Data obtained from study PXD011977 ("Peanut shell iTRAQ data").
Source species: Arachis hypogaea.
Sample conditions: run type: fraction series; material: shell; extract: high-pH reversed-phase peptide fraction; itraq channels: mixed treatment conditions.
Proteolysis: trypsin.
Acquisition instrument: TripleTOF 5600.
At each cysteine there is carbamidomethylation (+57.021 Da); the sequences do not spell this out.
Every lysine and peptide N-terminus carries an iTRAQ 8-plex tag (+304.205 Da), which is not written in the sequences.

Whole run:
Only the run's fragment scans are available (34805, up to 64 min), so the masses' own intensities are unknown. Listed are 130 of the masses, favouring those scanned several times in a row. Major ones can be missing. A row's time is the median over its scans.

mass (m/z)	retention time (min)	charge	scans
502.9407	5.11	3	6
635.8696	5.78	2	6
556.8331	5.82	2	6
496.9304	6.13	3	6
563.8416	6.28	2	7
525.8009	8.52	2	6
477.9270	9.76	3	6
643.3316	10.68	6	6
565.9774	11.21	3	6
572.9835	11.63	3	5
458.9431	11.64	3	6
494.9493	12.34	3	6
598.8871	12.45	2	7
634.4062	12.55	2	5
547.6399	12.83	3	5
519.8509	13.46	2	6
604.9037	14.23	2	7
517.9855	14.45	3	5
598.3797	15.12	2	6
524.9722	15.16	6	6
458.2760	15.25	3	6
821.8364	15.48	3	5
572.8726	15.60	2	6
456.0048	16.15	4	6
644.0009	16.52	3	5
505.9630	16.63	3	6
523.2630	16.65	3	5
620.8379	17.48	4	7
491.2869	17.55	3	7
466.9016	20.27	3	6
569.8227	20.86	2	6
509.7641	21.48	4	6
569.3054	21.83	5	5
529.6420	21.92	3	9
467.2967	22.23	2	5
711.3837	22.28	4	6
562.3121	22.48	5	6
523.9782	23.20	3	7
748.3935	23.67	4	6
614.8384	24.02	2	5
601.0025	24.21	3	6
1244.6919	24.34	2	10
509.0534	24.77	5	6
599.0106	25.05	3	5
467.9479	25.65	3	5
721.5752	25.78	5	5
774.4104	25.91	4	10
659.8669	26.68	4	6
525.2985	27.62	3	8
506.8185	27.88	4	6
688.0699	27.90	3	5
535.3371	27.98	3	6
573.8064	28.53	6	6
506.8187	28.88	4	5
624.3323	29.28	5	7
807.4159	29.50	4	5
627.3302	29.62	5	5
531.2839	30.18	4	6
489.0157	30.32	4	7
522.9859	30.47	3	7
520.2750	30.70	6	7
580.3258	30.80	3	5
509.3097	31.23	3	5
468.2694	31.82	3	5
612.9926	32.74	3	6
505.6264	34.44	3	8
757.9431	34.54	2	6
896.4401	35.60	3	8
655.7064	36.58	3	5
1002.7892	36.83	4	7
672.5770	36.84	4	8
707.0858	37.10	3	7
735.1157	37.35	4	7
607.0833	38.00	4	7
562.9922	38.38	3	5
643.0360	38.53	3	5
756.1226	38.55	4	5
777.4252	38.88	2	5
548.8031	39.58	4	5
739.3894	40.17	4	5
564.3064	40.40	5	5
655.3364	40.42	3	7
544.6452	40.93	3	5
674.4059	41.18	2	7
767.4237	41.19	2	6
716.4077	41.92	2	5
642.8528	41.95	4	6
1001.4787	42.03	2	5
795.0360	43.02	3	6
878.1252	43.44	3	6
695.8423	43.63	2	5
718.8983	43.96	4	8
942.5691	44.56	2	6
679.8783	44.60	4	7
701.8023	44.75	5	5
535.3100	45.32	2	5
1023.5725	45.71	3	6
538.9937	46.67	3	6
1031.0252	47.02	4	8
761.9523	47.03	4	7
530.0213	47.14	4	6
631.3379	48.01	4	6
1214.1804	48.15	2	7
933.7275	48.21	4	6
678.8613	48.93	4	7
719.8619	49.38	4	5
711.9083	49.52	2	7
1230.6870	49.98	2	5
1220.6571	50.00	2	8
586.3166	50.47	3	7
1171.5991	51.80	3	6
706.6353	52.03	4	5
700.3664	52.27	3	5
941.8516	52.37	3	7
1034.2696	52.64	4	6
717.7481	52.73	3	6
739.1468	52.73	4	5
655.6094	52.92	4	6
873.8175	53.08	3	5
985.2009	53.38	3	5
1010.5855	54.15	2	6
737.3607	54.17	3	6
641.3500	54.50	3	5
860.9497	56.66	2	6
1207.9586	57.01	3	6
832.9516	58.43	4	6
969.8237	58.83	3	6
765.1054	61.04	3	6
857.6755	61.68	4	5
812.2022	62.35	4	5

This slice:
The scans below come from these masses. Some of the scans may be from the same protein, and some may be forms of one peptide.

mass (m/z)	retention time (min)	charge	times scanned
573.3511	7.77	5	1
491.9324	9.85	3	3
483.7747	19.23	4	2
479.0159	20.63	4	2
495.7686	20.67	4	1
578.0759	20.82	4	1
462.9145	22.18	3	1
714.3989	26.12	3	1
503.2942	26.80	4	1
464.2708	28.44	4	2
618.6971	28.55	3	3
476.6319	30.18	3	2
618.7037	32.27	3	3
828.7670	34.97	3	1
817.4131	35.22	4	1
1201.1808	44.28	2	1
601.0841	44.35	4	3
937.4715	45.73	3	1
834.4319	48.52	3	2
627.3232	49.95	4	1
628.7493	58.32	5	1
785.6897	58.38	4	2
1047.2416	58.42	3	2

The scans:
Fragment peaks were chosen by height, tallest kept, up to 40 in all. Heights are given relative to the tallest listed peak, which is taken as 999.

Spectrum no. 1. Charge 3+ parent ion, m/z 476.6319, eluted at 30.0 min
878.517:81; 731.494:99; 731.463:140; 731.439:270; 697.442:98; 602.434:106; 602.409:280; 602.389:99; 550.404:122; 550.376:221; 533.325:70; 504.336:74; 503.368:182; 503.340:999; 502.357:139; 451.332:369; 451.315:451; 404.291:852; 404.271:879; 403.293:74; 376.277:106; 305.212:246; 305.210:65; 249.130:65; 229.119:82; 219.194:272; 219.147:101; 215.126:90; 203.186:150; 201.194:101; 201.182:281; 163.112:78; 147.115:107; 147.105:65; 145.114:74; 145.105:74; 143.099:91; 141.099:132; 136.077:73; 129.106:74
Peaks accounted for: 451.315 y1 +K, 550.376 y2 +V, 697.442 y3 +F, 404.271 b1 +V, 503.340 b2 +V, 602.409 b3 +V, 731.463 b4 +E, 878.517 b5 +F, 376.277 a1, 305.210 tag ion
Peptide call: VVVEFVK (very likely)

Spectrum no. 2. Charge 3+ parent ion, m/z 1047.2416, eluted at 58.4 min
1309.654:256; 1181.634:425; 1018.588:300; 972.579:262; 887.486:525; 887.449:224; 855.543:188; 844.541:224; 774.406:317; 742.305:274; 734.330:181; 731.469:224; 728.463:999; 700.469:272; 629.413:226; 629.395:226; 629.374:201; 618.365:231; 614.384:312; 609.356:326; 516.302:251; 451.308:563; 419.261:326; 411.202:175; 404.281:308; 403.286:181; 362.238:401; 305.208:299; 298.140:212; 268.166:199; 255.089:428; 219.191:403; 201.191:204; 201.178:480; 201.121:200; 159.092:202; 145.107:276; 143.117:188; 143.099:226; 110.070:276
Peaks accounted for: 614.384 y2 +YK, 1018.588 y5 +YLQ, 1181.634 y6 +Y, 362.238 b1 +G, 516.302 b3 +PG, 629.395 b4 +L, 728.463 b5 +V, 700.469 a5, 268.166 int(PGL), 110.070 imm H, 159.092 imm W
Peptide call: GPGLVPLLGIDVWEHAYYLQYK (very likely)

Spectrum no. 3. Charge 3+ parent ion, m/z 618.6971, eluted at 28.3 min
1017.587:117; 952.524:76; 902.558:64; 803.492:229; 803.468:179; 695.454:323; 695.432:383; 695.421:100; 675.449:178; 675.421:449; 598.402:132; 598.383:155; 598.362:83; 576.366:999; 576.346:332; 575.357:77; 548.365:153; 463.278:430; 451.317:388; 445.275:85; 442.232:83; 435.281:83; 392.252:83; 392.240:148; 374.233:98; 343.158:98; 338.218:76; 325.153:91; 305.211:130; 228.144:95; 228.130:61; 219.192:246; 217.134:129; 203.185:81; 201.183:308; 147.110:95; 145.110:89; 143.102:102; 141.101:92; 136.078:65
Peaks accounted for: 451.317 y1 +K, 598.383 y2 +F, 695.432 y3 +P, 952.524 y6 +DAA, 392.240 b1 +S, 463.278 b2 +A, 576.366 b3 +I, 675.421 b4 +V, 803.492 b5 +Q, 902.558 b6 +V, 1017.587 b7 +D, 445.275 b2-18, 435.281 a2, 548.365 a3, 343.158 int(QVD), 305.211 tag ion
Peptide call: SAIVQVDAAPFK (near certain)

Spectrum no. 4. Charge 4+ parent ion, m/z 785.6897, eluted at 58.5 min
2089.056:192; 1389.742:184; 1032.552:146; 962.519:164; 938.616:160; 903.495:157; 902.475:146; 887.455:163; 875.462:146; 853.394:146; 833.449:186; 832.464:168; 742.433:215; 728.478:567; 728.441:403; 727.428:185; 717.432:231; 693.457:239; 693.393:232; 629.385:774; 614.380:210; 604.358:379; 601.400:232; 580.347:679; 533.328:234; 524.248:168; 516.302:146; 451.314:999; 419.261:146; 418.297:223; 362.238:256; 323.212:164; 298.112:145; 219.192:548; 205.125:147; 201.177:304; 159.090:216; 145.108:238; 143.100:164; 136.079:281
Same neutral mass as scan 2, in a different charge state and at about the same time. Recurring here: that scan's b1, b3, b4 and y2.
Peaks accounted for: 451.314 y1 +K, 614.380 y2 +Y, 742.433 y3 +Q, 1389.742 y8, 902.475 y11^2 +VWE, 2089.056 y14 +GID, 362.238 b1 +G, 516.302 b3 +PG, 629.385 b4 +L, 938.616 b7 +VPL, 159.090 imm W
Peptide call: GPGLVPLLGIDVWEHAYYLQYK (very likely)

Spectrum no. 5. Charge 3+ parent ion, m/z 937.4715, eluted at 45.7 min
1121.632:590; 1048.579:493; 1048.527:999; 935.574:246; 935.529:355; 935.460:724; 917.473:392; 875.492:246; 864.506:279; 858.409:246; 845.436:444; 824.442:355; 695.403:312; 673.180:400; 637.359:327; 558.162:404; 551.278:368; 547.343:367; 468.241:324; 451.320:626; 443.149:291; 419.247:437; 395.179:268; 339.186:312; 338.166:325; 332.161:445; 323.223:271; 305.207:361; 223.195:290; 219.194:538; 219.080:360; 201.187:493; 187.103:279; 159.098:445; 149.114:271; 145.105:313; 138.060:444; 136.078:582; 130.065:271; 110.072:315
Peaks accounted for: 451.320 y1 +K, 864.506 y5, 935.529 y6 +A, 1121.632 y7 +W, 935.460 b6, 917.473 b6-18, 136.078 imm Y
Peptide call: DQTNTAIYEYSVWANLGEK (very likely)

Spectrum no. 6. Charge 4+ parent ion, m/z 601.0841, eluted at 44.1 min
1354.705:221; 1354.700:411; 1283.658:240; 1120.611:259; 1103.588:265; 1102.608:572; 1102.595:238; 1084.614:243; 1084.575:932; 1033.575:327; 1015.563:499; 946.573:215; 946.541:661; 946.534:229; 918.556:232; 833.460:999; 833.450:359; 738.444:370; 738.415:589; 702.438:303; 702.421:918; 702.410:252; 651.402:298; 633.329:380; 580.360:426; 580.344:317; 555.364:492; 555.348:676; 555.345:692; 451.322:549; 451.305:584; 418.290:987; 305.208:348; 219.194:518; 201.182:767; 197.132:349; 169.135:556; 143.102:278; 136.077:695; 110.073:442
Peaks accounted for: 451.322 y1 +K, 580.360 y2 +E, 651.402 y3 +A, 738.444 y4 +S, 418.290 b1 +I, 555.348 b2 +H, 702.421 b3 +F, 833.460 b4 +M, 946.541 b5 +L, 1033.575 b6 +S, 1120.611 b7 +S, 1283.658 b8 +Y, 1354.705 b9 +A, 1015.563 b6-18, 1102.608 b7-18, 633.329 b8-18^2, 110.073 imm H, 136.077 imm Y, 305.208 tag ion
Peptide call: IHFMLSSYAPVISAEK (near certain)

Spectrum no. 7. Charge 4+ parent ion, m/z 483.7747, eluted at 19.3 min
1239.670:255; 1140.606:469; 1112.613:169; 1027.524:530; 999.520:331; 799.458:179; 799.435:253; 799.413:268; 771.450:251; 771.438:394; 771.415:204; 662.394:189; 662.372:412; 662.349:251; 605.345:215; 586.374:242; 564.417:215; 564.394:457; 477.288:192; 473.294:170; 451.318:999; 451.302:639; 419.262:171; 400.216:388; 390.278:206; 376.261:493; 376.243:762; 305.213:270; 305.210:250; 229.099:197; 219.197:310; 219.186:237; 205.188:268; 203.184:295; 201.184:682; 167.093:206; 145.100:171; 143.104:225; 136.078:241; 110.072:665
Peaks accounted for: 451.318 y1 +K, 564.394 y2 +L, 477.288 b2 +TA, 605.345 b3 +Q, 662.372 b4 +G, 799.435 b5 +H, 400.216 b5^2, 1027.524 b7 +PM, 1140.606 b8 +L, 1239.670 b9 +V, 771.438 a5, 999.520 a7, 1112.613 a8, 110.072 imm H, 305.210 tag ion
Peptide call: TAQGHPMLVELK (near certain)

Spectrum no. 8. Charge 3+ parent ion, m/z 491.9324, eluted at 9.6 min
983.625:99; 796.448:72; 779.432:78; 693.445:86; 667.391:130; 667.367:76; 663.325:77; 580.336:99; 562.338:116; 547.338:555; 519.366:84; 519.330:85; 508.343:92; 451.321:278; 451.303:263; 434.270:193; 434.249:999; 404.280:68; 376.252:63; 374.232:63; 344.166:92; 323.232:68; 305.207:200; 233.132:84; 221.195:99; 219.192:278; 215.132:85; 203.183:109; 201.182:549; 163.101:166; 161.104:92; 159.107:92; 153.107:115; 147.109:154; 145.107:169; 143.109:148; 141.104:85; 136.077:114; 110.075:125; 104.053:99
Peaks accounted for: 451.321 y1 +K, 667.391 y3 +SE, 796.448 y4 +E, 434.249 b1 +E, 547.338 b2 +I, 104.053 imm M
Peptide call: EIMESEK (toss-up); else ELMESEK (toss-up)

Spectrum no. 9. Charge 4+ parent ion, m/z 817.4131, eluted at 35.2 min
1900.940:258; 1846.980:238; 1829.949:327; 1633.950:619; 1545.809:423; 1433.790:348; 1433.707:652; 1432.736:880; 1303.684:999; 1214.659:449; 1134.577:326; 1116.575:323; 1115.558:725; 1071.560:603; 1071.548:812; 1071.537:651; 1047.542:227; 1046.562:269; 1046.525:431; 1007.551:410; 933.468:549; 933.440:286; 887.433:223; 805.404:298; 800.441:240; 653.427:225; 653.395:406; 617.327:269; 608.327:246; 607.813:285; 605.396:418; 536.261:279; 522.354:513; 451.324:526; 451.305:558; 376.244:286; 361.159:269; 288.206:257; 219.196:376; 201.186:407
Peaks accounted for: 451.324 y1 +K, 522.354 y2 +A, 653.395 y3 +M, 800.441 y4 +M[+15.9949], 1071.548 y7 +PSS, 376.244 b1 +A, 805.404 b4 +YHE, 933.468 b5 +Q, 1046.562 b6 +L, 1303.684 b9 +SVA, 1432.736 b10 +E, 1545.809 b11 +I, 1007.551 y7-64, 1115.558 b7-18, 1116.575 b7-17, 1214.659 b8-18, 608.327 b8-17^2, 1829.949 b14-18, 1900.940 b15-18
Peptide call: AYHEQLSVAEITNSAFEPSSM[+15.9949]MAK at M+1 (likely); else AYHEQLSVAEITN[+0.9840]SAFEPSSM[+15.9949]MAK (long shot)

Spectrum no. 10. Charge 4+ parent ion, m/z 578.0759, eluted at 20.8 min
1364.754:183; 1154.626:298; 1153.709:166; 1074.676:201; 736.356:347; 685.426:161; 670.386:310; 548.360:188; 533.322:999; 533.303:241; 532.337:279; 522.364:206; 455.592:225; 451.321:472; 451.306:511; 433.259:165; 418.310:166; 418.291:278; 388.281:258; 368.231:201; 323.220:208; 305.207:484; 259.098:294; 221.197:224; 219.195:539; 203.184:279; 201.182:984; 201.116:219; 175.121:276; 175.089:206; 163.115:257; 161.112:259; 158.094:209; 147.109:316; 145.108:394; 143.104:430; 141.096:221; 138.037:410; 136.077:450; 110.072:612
Peaks accounted for: 451.321 y1 +K, 522.364 y2 +A, 685.426 y3 +Y, 418.291 b1 +I, 533.322 b2 +D, 670.386 b3 +H, 368.231 b4^3 +K, 1364.754 b6 +FD, 455.592 b6^3, 110.072 imm H, 136.077 imm Y
Peptide call: IDHKFDLM[+15.9949]YAK (near certain)

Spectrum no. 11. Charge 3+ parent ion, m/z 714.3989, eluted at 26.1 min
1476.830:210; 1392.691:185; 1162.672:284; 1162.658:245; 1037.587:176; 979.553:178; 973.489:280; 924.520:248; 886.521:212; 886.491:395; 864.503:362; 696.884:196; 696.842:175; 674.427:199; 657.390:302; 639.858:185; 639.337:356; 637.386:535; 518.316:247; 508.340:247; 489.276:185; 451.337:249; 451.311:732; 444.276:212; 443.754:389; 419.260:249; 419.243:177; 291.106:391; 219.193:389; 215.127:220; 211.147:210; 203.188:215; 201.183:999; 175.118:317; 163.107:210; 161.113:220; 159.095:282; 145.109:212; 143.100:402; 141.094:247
Peaks accounted for: 451.311 y1 +K, 637.386 y2 +W, 864.503 y4 +NI, 979.553 y5 +N[+0.9840], 419.260 b1 +N, 518.316 b2 +V, 674.427 b3 +R, 886.491 b5 +PD, 443.754 b5^2, 1162.658 b7 +YL, 639.337 b8^2 +N[+0.9840], 657.390 b3-17, 159.095 imm W
Peptide call: NVRPDYLN[+0.9840]NIWK (near certain)

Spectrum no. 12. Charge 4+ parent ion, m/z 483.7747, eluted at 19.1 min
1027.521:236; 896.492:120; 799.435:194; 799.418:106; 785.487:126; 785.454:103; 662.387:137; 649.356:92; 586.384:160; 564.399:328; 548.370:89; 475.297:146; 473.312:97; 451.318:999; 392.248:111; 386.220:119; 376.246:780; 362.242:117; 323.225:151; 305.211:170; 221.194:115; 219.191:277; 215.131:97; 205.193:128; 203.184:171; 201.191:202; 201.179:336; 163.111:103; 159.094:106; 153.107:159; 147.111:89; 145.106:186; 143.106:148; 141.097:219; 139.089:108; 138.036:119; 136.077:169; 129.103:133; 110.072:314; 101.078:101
The same precursor as scan 7 and at about the same time. Shared peaks include scan 7's b4, b5, b7, y1 and y2.
Peaks accounted for: 451.318 y1 +K, 564.399 y2 +L, 662.387 b4, 799.435 b5 +H, 896.492 b6 +P, 1027.521 b7 +M, 110.072 imm H, 305.211 tag ion
Peptide call: TAQGHPMLVELK (near certain)

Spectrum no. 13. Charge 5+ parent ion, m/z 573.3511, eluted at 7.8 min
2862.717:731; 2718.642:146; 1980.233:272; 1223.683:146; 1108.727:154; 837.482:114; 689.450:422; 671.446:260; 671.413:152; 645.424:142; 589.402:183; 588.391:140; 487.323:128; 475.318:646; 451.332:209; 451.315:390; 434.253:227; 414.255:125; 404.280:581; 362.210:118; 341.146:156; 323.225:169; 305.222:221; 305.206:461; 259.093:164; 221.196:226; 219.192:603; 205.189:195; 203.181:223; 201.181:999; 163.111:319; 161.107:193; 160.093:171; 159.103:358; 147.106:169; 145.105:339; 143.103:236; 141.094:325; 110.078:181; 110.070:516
Peaks accounted for: 451.315 y1 +K, 1108.727 y4 +PQK, 1980.233 y9, 404.280 b1 +V, 475.318 b2 +A, 689.450 b4 +LT, 671.446 b4-18, 341.146 int(PEN), 110.070 imm H
Peptide call: VALTHGPENVKPQKK (near certain)

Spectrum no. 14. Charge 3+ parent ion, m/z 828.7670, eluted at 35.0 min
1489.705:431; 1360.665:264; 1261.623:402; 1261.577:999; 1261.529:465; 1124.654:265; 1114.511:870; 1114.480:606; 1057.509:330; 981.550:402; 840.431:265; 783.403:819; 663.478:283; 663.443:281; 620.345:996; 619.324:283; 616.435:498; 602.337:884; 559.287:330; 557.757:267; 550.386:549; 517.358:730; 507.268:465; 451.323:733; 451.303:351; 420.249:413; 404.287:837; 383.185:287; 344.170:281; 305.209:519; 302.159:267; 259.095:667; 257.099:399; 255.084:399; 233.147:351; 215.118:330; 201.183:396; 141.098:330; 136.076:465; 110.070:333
Peaks accounted for: 451.323 y1 +K, 550.386 y2 +V, 663.478 y3 +L, 1124.654 y8, 507.268 b2 +DS, 620.345 b3 +I, 840.431 b5 +YG, 1057.509 b7 +CG, 1114.511 b8 +G, 1261.577 b9 +F, 1360.665 b10 +V, 1489.705 b11 +E, 602.337 b3-18, 136.076 imm Y
Peptide call: DSIYGCGGFVEASSSLVK (near certain)

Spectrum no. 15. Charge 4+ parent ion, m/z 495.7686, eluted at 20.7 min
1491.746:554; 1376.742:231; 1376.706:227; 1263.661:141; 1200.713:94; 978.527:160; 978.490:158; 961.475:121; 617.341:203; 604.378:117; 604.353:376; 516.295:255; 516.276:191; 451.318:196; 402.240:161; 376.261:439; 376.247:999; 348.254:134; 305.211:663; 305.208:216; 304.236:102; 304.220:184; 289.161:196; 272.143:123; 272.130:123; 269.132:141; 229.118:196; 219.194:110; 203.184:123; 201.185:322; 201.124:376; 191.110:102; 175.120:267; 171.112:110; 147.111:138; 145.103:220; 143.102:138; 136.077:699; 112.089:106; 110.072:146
Peaks accounted for: 175.120 y1 +R, 289.161 y2 +N, 402.240 y3 +L, 516.295 y4 +N, 617.341 y5 +T, 978.490 y8 +PTY, 1263.661 y10 +ER, 1376.742 y11 +I, 1491.746 y12 +D, 376.247 b1 +A, 604.353 b3 +LD, 1200.713 b8, 272.130 y2-17, 961.475 y8-17, 348.254 a1, 201.124 int(LD-28), 229.118 int(LD), 136.077 imm Y, 305.211 tag ion
Peptide call: ALDIERPTYTNLNR (near certain)

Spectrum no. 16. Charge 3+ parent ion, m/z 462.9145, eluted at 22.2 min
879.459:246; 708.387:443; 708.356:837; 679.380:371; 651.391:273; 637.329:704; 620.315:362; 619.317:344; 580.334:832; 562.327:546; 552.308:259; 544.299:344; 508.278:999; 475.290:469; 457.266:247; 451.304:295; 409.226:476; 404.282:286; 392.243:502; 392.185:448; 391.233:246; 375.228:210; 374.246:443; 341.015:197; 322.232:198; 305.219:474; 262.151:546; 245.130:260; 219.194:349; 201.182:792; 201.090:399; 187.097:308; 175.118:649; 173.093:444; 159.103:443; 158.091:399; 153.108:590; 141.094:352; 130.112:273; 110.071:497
Peaks accounted for: 175.118 y1 +R, 262.151 y2 +S, 409.226 y3 +F, 508.278 y4 +V, 637.329 y5 +E, 708.356 y6 +A, 392.243 b1 +S, 580.334 b3 +TS, 679.380 b4 +V, 879.459 b6 +AE, 158.091 y1-17, 392.185 y3-17, 619.317 y5-18, 620.315 y5-17, 475.290 b2-18, 651.391 a4
Peptide call: STSVAEVFSR (near certain)

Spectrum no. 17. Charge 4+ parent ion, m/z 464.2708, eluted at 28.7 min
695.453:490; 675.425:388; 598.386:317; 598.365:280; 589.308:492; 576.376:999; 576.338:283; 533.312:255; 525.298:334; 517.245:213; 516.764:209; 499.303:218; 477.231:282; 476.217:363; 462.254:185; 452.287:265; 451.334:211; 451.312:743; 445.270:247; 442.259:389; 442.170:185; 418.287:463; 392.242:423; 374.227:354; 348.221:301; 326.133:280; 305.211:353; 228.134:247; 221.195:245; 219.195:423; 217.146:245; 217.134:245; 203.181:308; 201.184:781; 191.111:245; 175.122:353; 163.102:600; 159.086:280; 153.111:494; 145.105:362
Same neutral mass as scan 3, at another charge and at about the same time. The peaks in common include scan 3's b1, b3, b4, y1 and y2.
Peaks accounted for: 451.312 y1 +K, 598.386 y2 +F, 695.453 y3 +P, 348.221 y3^2, 392.242 b1 +S, 576.376 b3 +AI, 675.425 b4 +V, 445.270 b2-18, 305.211 tag ion
Peptide call: SAIVQVDAAPFK (very likely)

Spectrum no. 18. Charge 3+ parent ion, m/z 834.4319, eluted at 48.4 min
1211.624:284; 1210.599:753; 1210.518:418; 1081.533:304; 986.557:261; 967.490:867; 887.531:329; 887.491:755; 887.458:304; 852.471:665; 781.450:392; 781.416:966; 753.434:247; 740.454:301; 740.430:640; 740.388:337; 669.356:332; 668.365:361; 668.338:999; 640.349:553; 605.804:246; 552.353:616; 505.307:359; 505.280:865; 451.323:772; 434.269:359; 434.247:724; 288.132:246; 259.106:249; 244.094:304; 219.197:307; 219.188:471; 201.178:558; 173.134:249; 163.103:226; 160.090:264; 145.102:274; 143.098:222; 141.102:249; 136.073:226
Peaks accounted for: 451.323 y1 +K, 552.353 y2 +T, 740.430 y4 +GM, 887.491 y5 +F, 986.557 y6 +V, 434.247 b1 +E, 505.280 b2 +A, 668.365 b3 +Y, 781.450 b4 +L, 852.471 b5 +A, 967.490 b6 +D, 1081.533 b7 +N, 1210.599 b8 +E, 640.349 a3, 136.073 imm Y
Peptide call: EAYLADNEFGTVFGMTK (near certain)

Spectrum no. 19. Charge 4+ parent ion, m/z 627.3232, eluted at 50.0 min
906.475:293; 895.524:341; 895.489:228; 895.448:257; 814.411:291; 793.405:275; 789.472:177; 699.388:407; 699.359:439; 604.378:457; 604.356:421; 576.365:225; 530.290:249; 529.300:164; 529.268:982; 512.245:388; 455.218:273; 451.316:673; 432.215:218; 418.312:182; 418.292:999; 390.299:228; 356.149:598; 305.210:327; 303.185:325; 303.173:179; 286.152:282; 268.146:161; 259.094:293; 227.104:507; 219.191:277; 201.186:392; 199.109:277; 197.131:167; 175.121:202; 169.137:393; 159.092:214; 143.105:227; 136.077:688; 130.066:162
Peaks accounted for: 175.121 y1 +R, 303.173 y2 +Q, 432.215 y3 +E, 529.268 y4 +P, 699.388 y6 +GI, 814.411 y7 +D, 418.292 b1 +I, 604.378 b2 +W, 895.489 b4 +YQ, 286.152 y2-17, 512.245 y4-17, 895.448 y8-18, 390.299 a1, 576.365 a2, 136.077 imm Y, 159.092 imm W, 305.210 tag ion
Peptide call: IWYQPEEVFPVDGIPEQR (near certain)

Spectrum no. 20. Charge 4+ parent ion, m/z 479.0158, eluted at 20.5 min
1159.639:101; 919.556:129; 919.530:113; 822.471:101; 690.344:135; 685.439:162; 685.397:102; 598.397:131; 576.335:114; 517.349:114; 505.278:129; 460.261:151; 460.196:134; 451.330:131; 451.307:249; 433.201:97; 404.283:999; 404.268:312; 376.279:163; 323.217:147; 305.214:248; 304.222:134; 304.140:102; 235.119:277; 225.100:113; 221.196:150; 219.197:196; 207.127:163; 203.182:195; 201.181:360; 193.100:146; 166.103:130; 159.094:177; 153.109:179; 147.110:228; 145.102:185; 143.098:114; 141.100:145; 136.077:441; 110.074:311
Peaks accounted for: 598.397 y2 +FK, 822.471 y4 +HS, 919.530 y5 +P, 460.261 y5^2, 404.283 b1 +V, 690.344 y9-17^2, 376.279 a1, 110.074 imm H, 136.077 imm Y, 305.214 tag ion
Peptide call: VIQGYEPHSFK (toss-up)

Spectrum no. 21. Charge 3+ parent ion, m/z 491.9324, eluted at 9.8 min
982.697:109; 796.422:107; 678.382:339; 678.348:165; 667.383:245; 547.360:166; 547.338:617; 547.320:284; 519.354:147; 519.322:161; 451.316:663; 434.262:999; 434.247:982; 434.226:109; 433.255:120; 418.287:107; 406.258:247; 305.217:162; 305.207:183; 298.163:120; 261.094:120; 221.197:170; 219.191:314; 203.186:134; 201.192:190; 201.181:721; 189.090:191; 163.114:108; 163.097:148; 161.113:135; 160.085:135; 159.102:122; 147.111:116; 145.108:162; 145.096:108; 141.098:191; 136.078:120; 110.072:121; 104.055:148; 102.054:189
Peaks accounted for: 451.316 y1 +K, 667.383 y3 +SE, 796.422 y4 +E, 434.262 b1 +E, 547.338 b2 +I, 678.382 b3 +M, 406.258 a1, 519.354 a2, 102.054 imm E, 104.055 imm M
Peptide call: EIMESEK (toss-up); else ELMESEK (toss-up)

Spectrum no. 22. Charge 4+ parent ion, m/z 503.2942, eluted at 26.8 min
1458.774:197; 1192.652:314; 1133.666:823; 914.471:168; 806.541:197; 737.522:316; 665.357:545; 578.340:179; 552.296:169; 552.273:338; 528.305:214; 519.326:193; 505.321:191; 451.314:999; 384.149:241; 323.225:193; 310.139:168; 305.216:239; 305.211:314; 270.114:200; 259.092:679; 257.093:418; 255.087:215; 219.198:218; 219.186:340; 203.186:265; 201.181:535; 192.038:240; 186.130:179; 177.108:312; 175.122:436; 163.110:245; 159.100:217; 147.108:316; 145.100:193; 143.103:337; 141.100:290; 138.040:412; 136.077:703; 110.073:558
Peaks accounted for: 175.122 y1 +R, 552.273 y4 +YVD, 665.357 y5 +L, 737.522 b1 +K, 1133.666 b5, 806.541 b2-18, 310.139 int(PPD), 136.077 imm Y, 305.211 tag ion
Peptide call: KSPPDIVLYVDR (very likely)

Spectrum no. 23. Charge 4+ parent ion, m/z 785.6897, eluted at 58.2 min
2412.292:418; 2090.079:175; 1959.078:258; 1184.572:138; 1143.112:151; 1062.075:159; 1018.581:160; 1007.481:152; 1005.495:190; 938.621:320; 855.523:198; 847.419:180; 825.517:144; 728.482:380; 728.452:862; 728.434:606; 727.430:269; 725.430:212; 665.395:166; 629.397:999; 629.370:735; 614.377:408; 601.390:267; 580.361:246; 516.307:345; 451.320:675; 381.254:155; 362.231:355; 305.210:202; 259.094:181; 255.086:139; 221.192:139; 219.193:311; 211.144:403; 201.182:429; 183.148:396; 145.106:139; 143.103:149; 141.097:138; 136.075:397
The same precursor as scan 4 and at about the same time. Shared peaks include scan 4's b1, b3, b4, y1 and y2.
Peaks accounted for: 451.320 y1 +K, 614.377 y2 +Y, 855.523 y4 +LQ, 1018.581 y5 +Y, 2412.292 y17, 362.231 b1 +G, 516.307 b3 +PG, 629.397 b4 +L, 728.452 b5 +V, 825.517 b6 +P, 1959.078 b16, 1143.112 b18^2 +YY, 183.148 int(PL-28), 211.144 int(PL), 136.075 imm Y, 305.210 tag ion
Peptide call: GPGLVPLLGIDVWEHAYYLQYK (very likely)

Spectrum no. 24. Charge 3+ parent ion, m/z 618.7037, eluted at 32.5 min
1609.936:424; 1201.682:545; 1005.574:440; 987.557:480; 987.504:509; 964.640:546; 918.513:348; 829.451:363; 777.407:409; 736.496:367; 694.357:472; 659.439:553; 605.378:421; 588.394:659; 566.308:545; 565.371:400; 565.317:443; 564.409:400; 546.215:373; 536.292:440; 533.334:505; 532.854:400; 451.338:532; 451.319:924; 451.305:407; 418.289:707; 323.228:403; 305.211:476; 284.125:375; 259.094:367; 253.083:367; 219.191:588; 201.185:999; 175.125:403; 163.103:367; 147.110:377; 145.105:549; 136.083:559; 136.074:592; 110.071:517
Peaks accounted for: 451.319 y1 +K, 564.409 y2 +L, 736.496 y4 +TA, 418.289 b1 +L, 588.394 b3 +VA, 659.439 b4 +A, 918.513 b7 +GDS, 987.557 b8-18, 1201.682 b10-18, 305.211 tag ion
Peptide call: LVAAGDSSITALK (very likely)

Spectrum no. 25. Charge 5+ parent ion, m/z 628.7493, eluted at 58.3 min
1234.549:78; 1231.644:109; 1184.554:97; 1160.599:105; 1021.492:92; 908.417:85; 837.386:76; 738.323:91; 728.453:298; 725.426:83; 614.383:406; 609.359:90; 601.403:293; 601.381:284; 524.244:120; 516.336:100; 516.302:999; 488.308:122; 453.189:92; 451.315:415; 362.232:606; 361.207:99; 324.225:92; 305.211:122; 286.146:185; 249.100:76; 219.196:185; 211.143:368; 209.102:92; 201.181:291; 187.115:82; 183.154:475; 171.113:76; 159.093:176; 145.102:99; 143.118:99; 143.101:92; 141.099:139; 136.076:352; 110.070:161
Same neutral mass as scan 2, at another charge and at about the same time. Shared peaks include that scan's b1, b3, b5 and y2.
Peaks accounted for: 451.315 y1 +K, 614.383 y2 +Y, 362.232 b1 +G, 516.302 b3 +PG, 728.453 b5 +LV, 488.308 a3, 143.118 int(GL-28), 171.113 int(GL), 209.102 int(HA), 211.143 int(PL), 324.225 int(PLL), 609.359 int(PLLGID), 110.070 imm H, 136.076 imm Y, 159.093 imm W, 305.211 tag ion
Peptide call: GPGLVPLLGIDVWEHAYYLQYK (toss-up)

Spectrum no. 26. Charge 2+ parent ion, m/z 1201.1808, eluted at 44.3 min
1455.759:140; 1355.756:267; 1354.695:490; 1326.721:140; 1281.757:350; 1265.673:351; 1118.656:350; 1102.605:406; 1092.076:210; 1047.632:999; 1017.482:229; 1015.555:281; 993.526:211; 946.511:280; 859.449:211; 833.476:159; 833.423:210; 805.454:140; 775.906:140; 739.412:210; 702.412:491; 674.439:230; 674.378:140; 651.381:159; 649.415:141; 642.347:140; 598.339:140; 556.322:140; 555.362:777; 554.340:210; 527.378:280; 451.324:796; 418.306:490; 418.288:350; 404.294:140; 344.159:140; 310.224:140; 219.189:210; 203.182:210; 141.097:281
The same neutral mass as scan 6, at another charge and at about the same time. Shared peaks include scan 6's b2, b3, b4, b9 and y1.
Peaks accounted for: 451.324 y1 +K, 1047.632 y7, 1118.656 y8 +A, 1281.757 y9 +Y, 555.362 b2 +IH, 702.412 b3 +F, 833.476 b4 +M, 642.347 b8^2, 1354.695 b9 +A, 775.906 b11^2 +PV, 1015.555 b6-18, 1102.605 b7-18, 1265.673 b8-18, 674.439 a3, 1326.721 a9
Peptide call: IHFMLSSYAPVISAEK (near certain)

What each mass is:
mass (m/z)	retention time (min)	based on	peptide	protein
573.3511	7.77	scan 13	VALTHGPENVKPQKK	Carbohydrate-binding-like fold protein (A0A444YIW5)
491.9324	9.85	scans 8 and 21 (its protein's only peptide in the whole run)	EIMESEK (I or L uncertain)	Glycosyltransferase (A0A444X8N1) (rests on one peptide)
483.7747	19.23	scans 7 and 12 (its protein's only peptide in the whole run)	TAQGHPMLVELK	LSM4 (rests on one peptide)
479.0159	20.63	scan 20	VIQGYEPHSFK (only a guess)	HP domain-containing protein (A0A445CLM5), if the peptide is right
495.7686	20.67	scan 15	ALDIERPTYTNLNR	a variant or close relative of Tubulin alpha chain (A0A445BU13)
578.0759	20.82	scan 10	IDHKFDLM[+15.9949]YAK	Tubulin alpha chain (A0A445BU13)
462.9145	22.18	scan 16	STSVAEVFSR	Tubulin alpha chain (A0A445BU13)
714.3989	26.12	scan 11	NVRPDYLN[+0.9840]NIWK	Superoxide dismutase (A0A445B5S3)
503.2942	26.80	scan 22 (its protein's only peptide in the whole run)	KSPPDIVLYVDR	AIG1-type G domain-containing protein (A0A444ZX02) (rests on one peptide)
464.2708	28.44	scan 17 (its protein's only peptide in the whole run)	SAIVQVDAAPFK	40S ribosomal protein S8 (A0A445EWS2) (rests on one peptide)
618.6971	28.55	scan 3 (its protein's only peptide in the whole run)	SAIVQVDAAPFK	40S ribosomal protein S8 (A0A445EWS2) (rests on one peptide)
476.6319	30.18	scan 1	VVVEFVK	a variant or close relative of Nucleoside phosphorylase domain-containing protein (A0A444X720)
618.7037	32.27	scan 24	LVAAGDSSITALK	Carbohydrate-binding-like fold protein (A0A444YIW5)
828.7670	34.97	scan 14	DSIYGCGGFVEASSSLVK	Carbohydrate-binding-like fold protein (A0A444YIW5)
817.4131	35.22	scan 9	AYHEQLSVAEITNSAFEPSSM[+15.9949]MAK at M+1 (uncertain)	Tubulin alpha chain (A0A445BU13)
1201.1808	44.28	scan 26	IHFMLSSYAPVISAEK	Tubulin alpha chain (A0A445BU13)
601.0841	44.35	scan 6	IHFMLSSYAPVISAEK	Tubulin alpha chain (A0A445BU13)
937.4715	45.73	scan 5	DQTNTAIYEYSVWANLGEK	Carbohydrate-binding-like fold protein (A0A444YIW5)
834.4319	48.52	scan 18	EAYLADNEFGTVFGMTK	HP domain-containing protein (A0A445CLM5)
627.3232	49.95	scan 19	IWYQPEEVFPVDGIPEQR	Nucleoside phosphorylase domain-containing protein (A0A444X720)
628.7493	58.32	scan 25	GPGLVPLLGIDVWEHAYYLQYK (uncertain)	Superoxide dismutase (A0A445B5S3), if the peptide is right
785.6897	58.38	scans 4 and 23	GPGLVPLLGIDVWEHAYYLQYK	Superoxide dismutase (A0A445B5S3)
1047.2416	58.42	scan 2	GPGLVPLLGIDVWEHAYYLQYK	Superoxide dismutase (A0A445B5S3)

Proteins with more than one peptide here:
- Scans 1 and 19: 2 peptides of Nucleoside phosphorylase domain-containing protein (Ahy_B10g104911, A0A444X720) or of its close relatives.
- Scans 2, 4, 11 and 23: 2 peptides of Superoxide dismutase (Ahy_A10g048729, A0A445B5S3). These scans cover residues 188-221 of its 237 residues. Scan 25 may belong here too.
- Scans 5, 13, 14 and 24: 4 peptides of Carbohydrate-binding-like fold protein (Ahy_B06g080698, A0A444YIW5). These scans cover residues 24-41, 423-437, 707-725 and 787-799 of its 1193 residues.
- Scans 6, 9, 10, 15, 16 and 26: 5 peptides of Tubulin alpha chain (Ahy_A07g033303, A0A445BU13) or of its close relatives.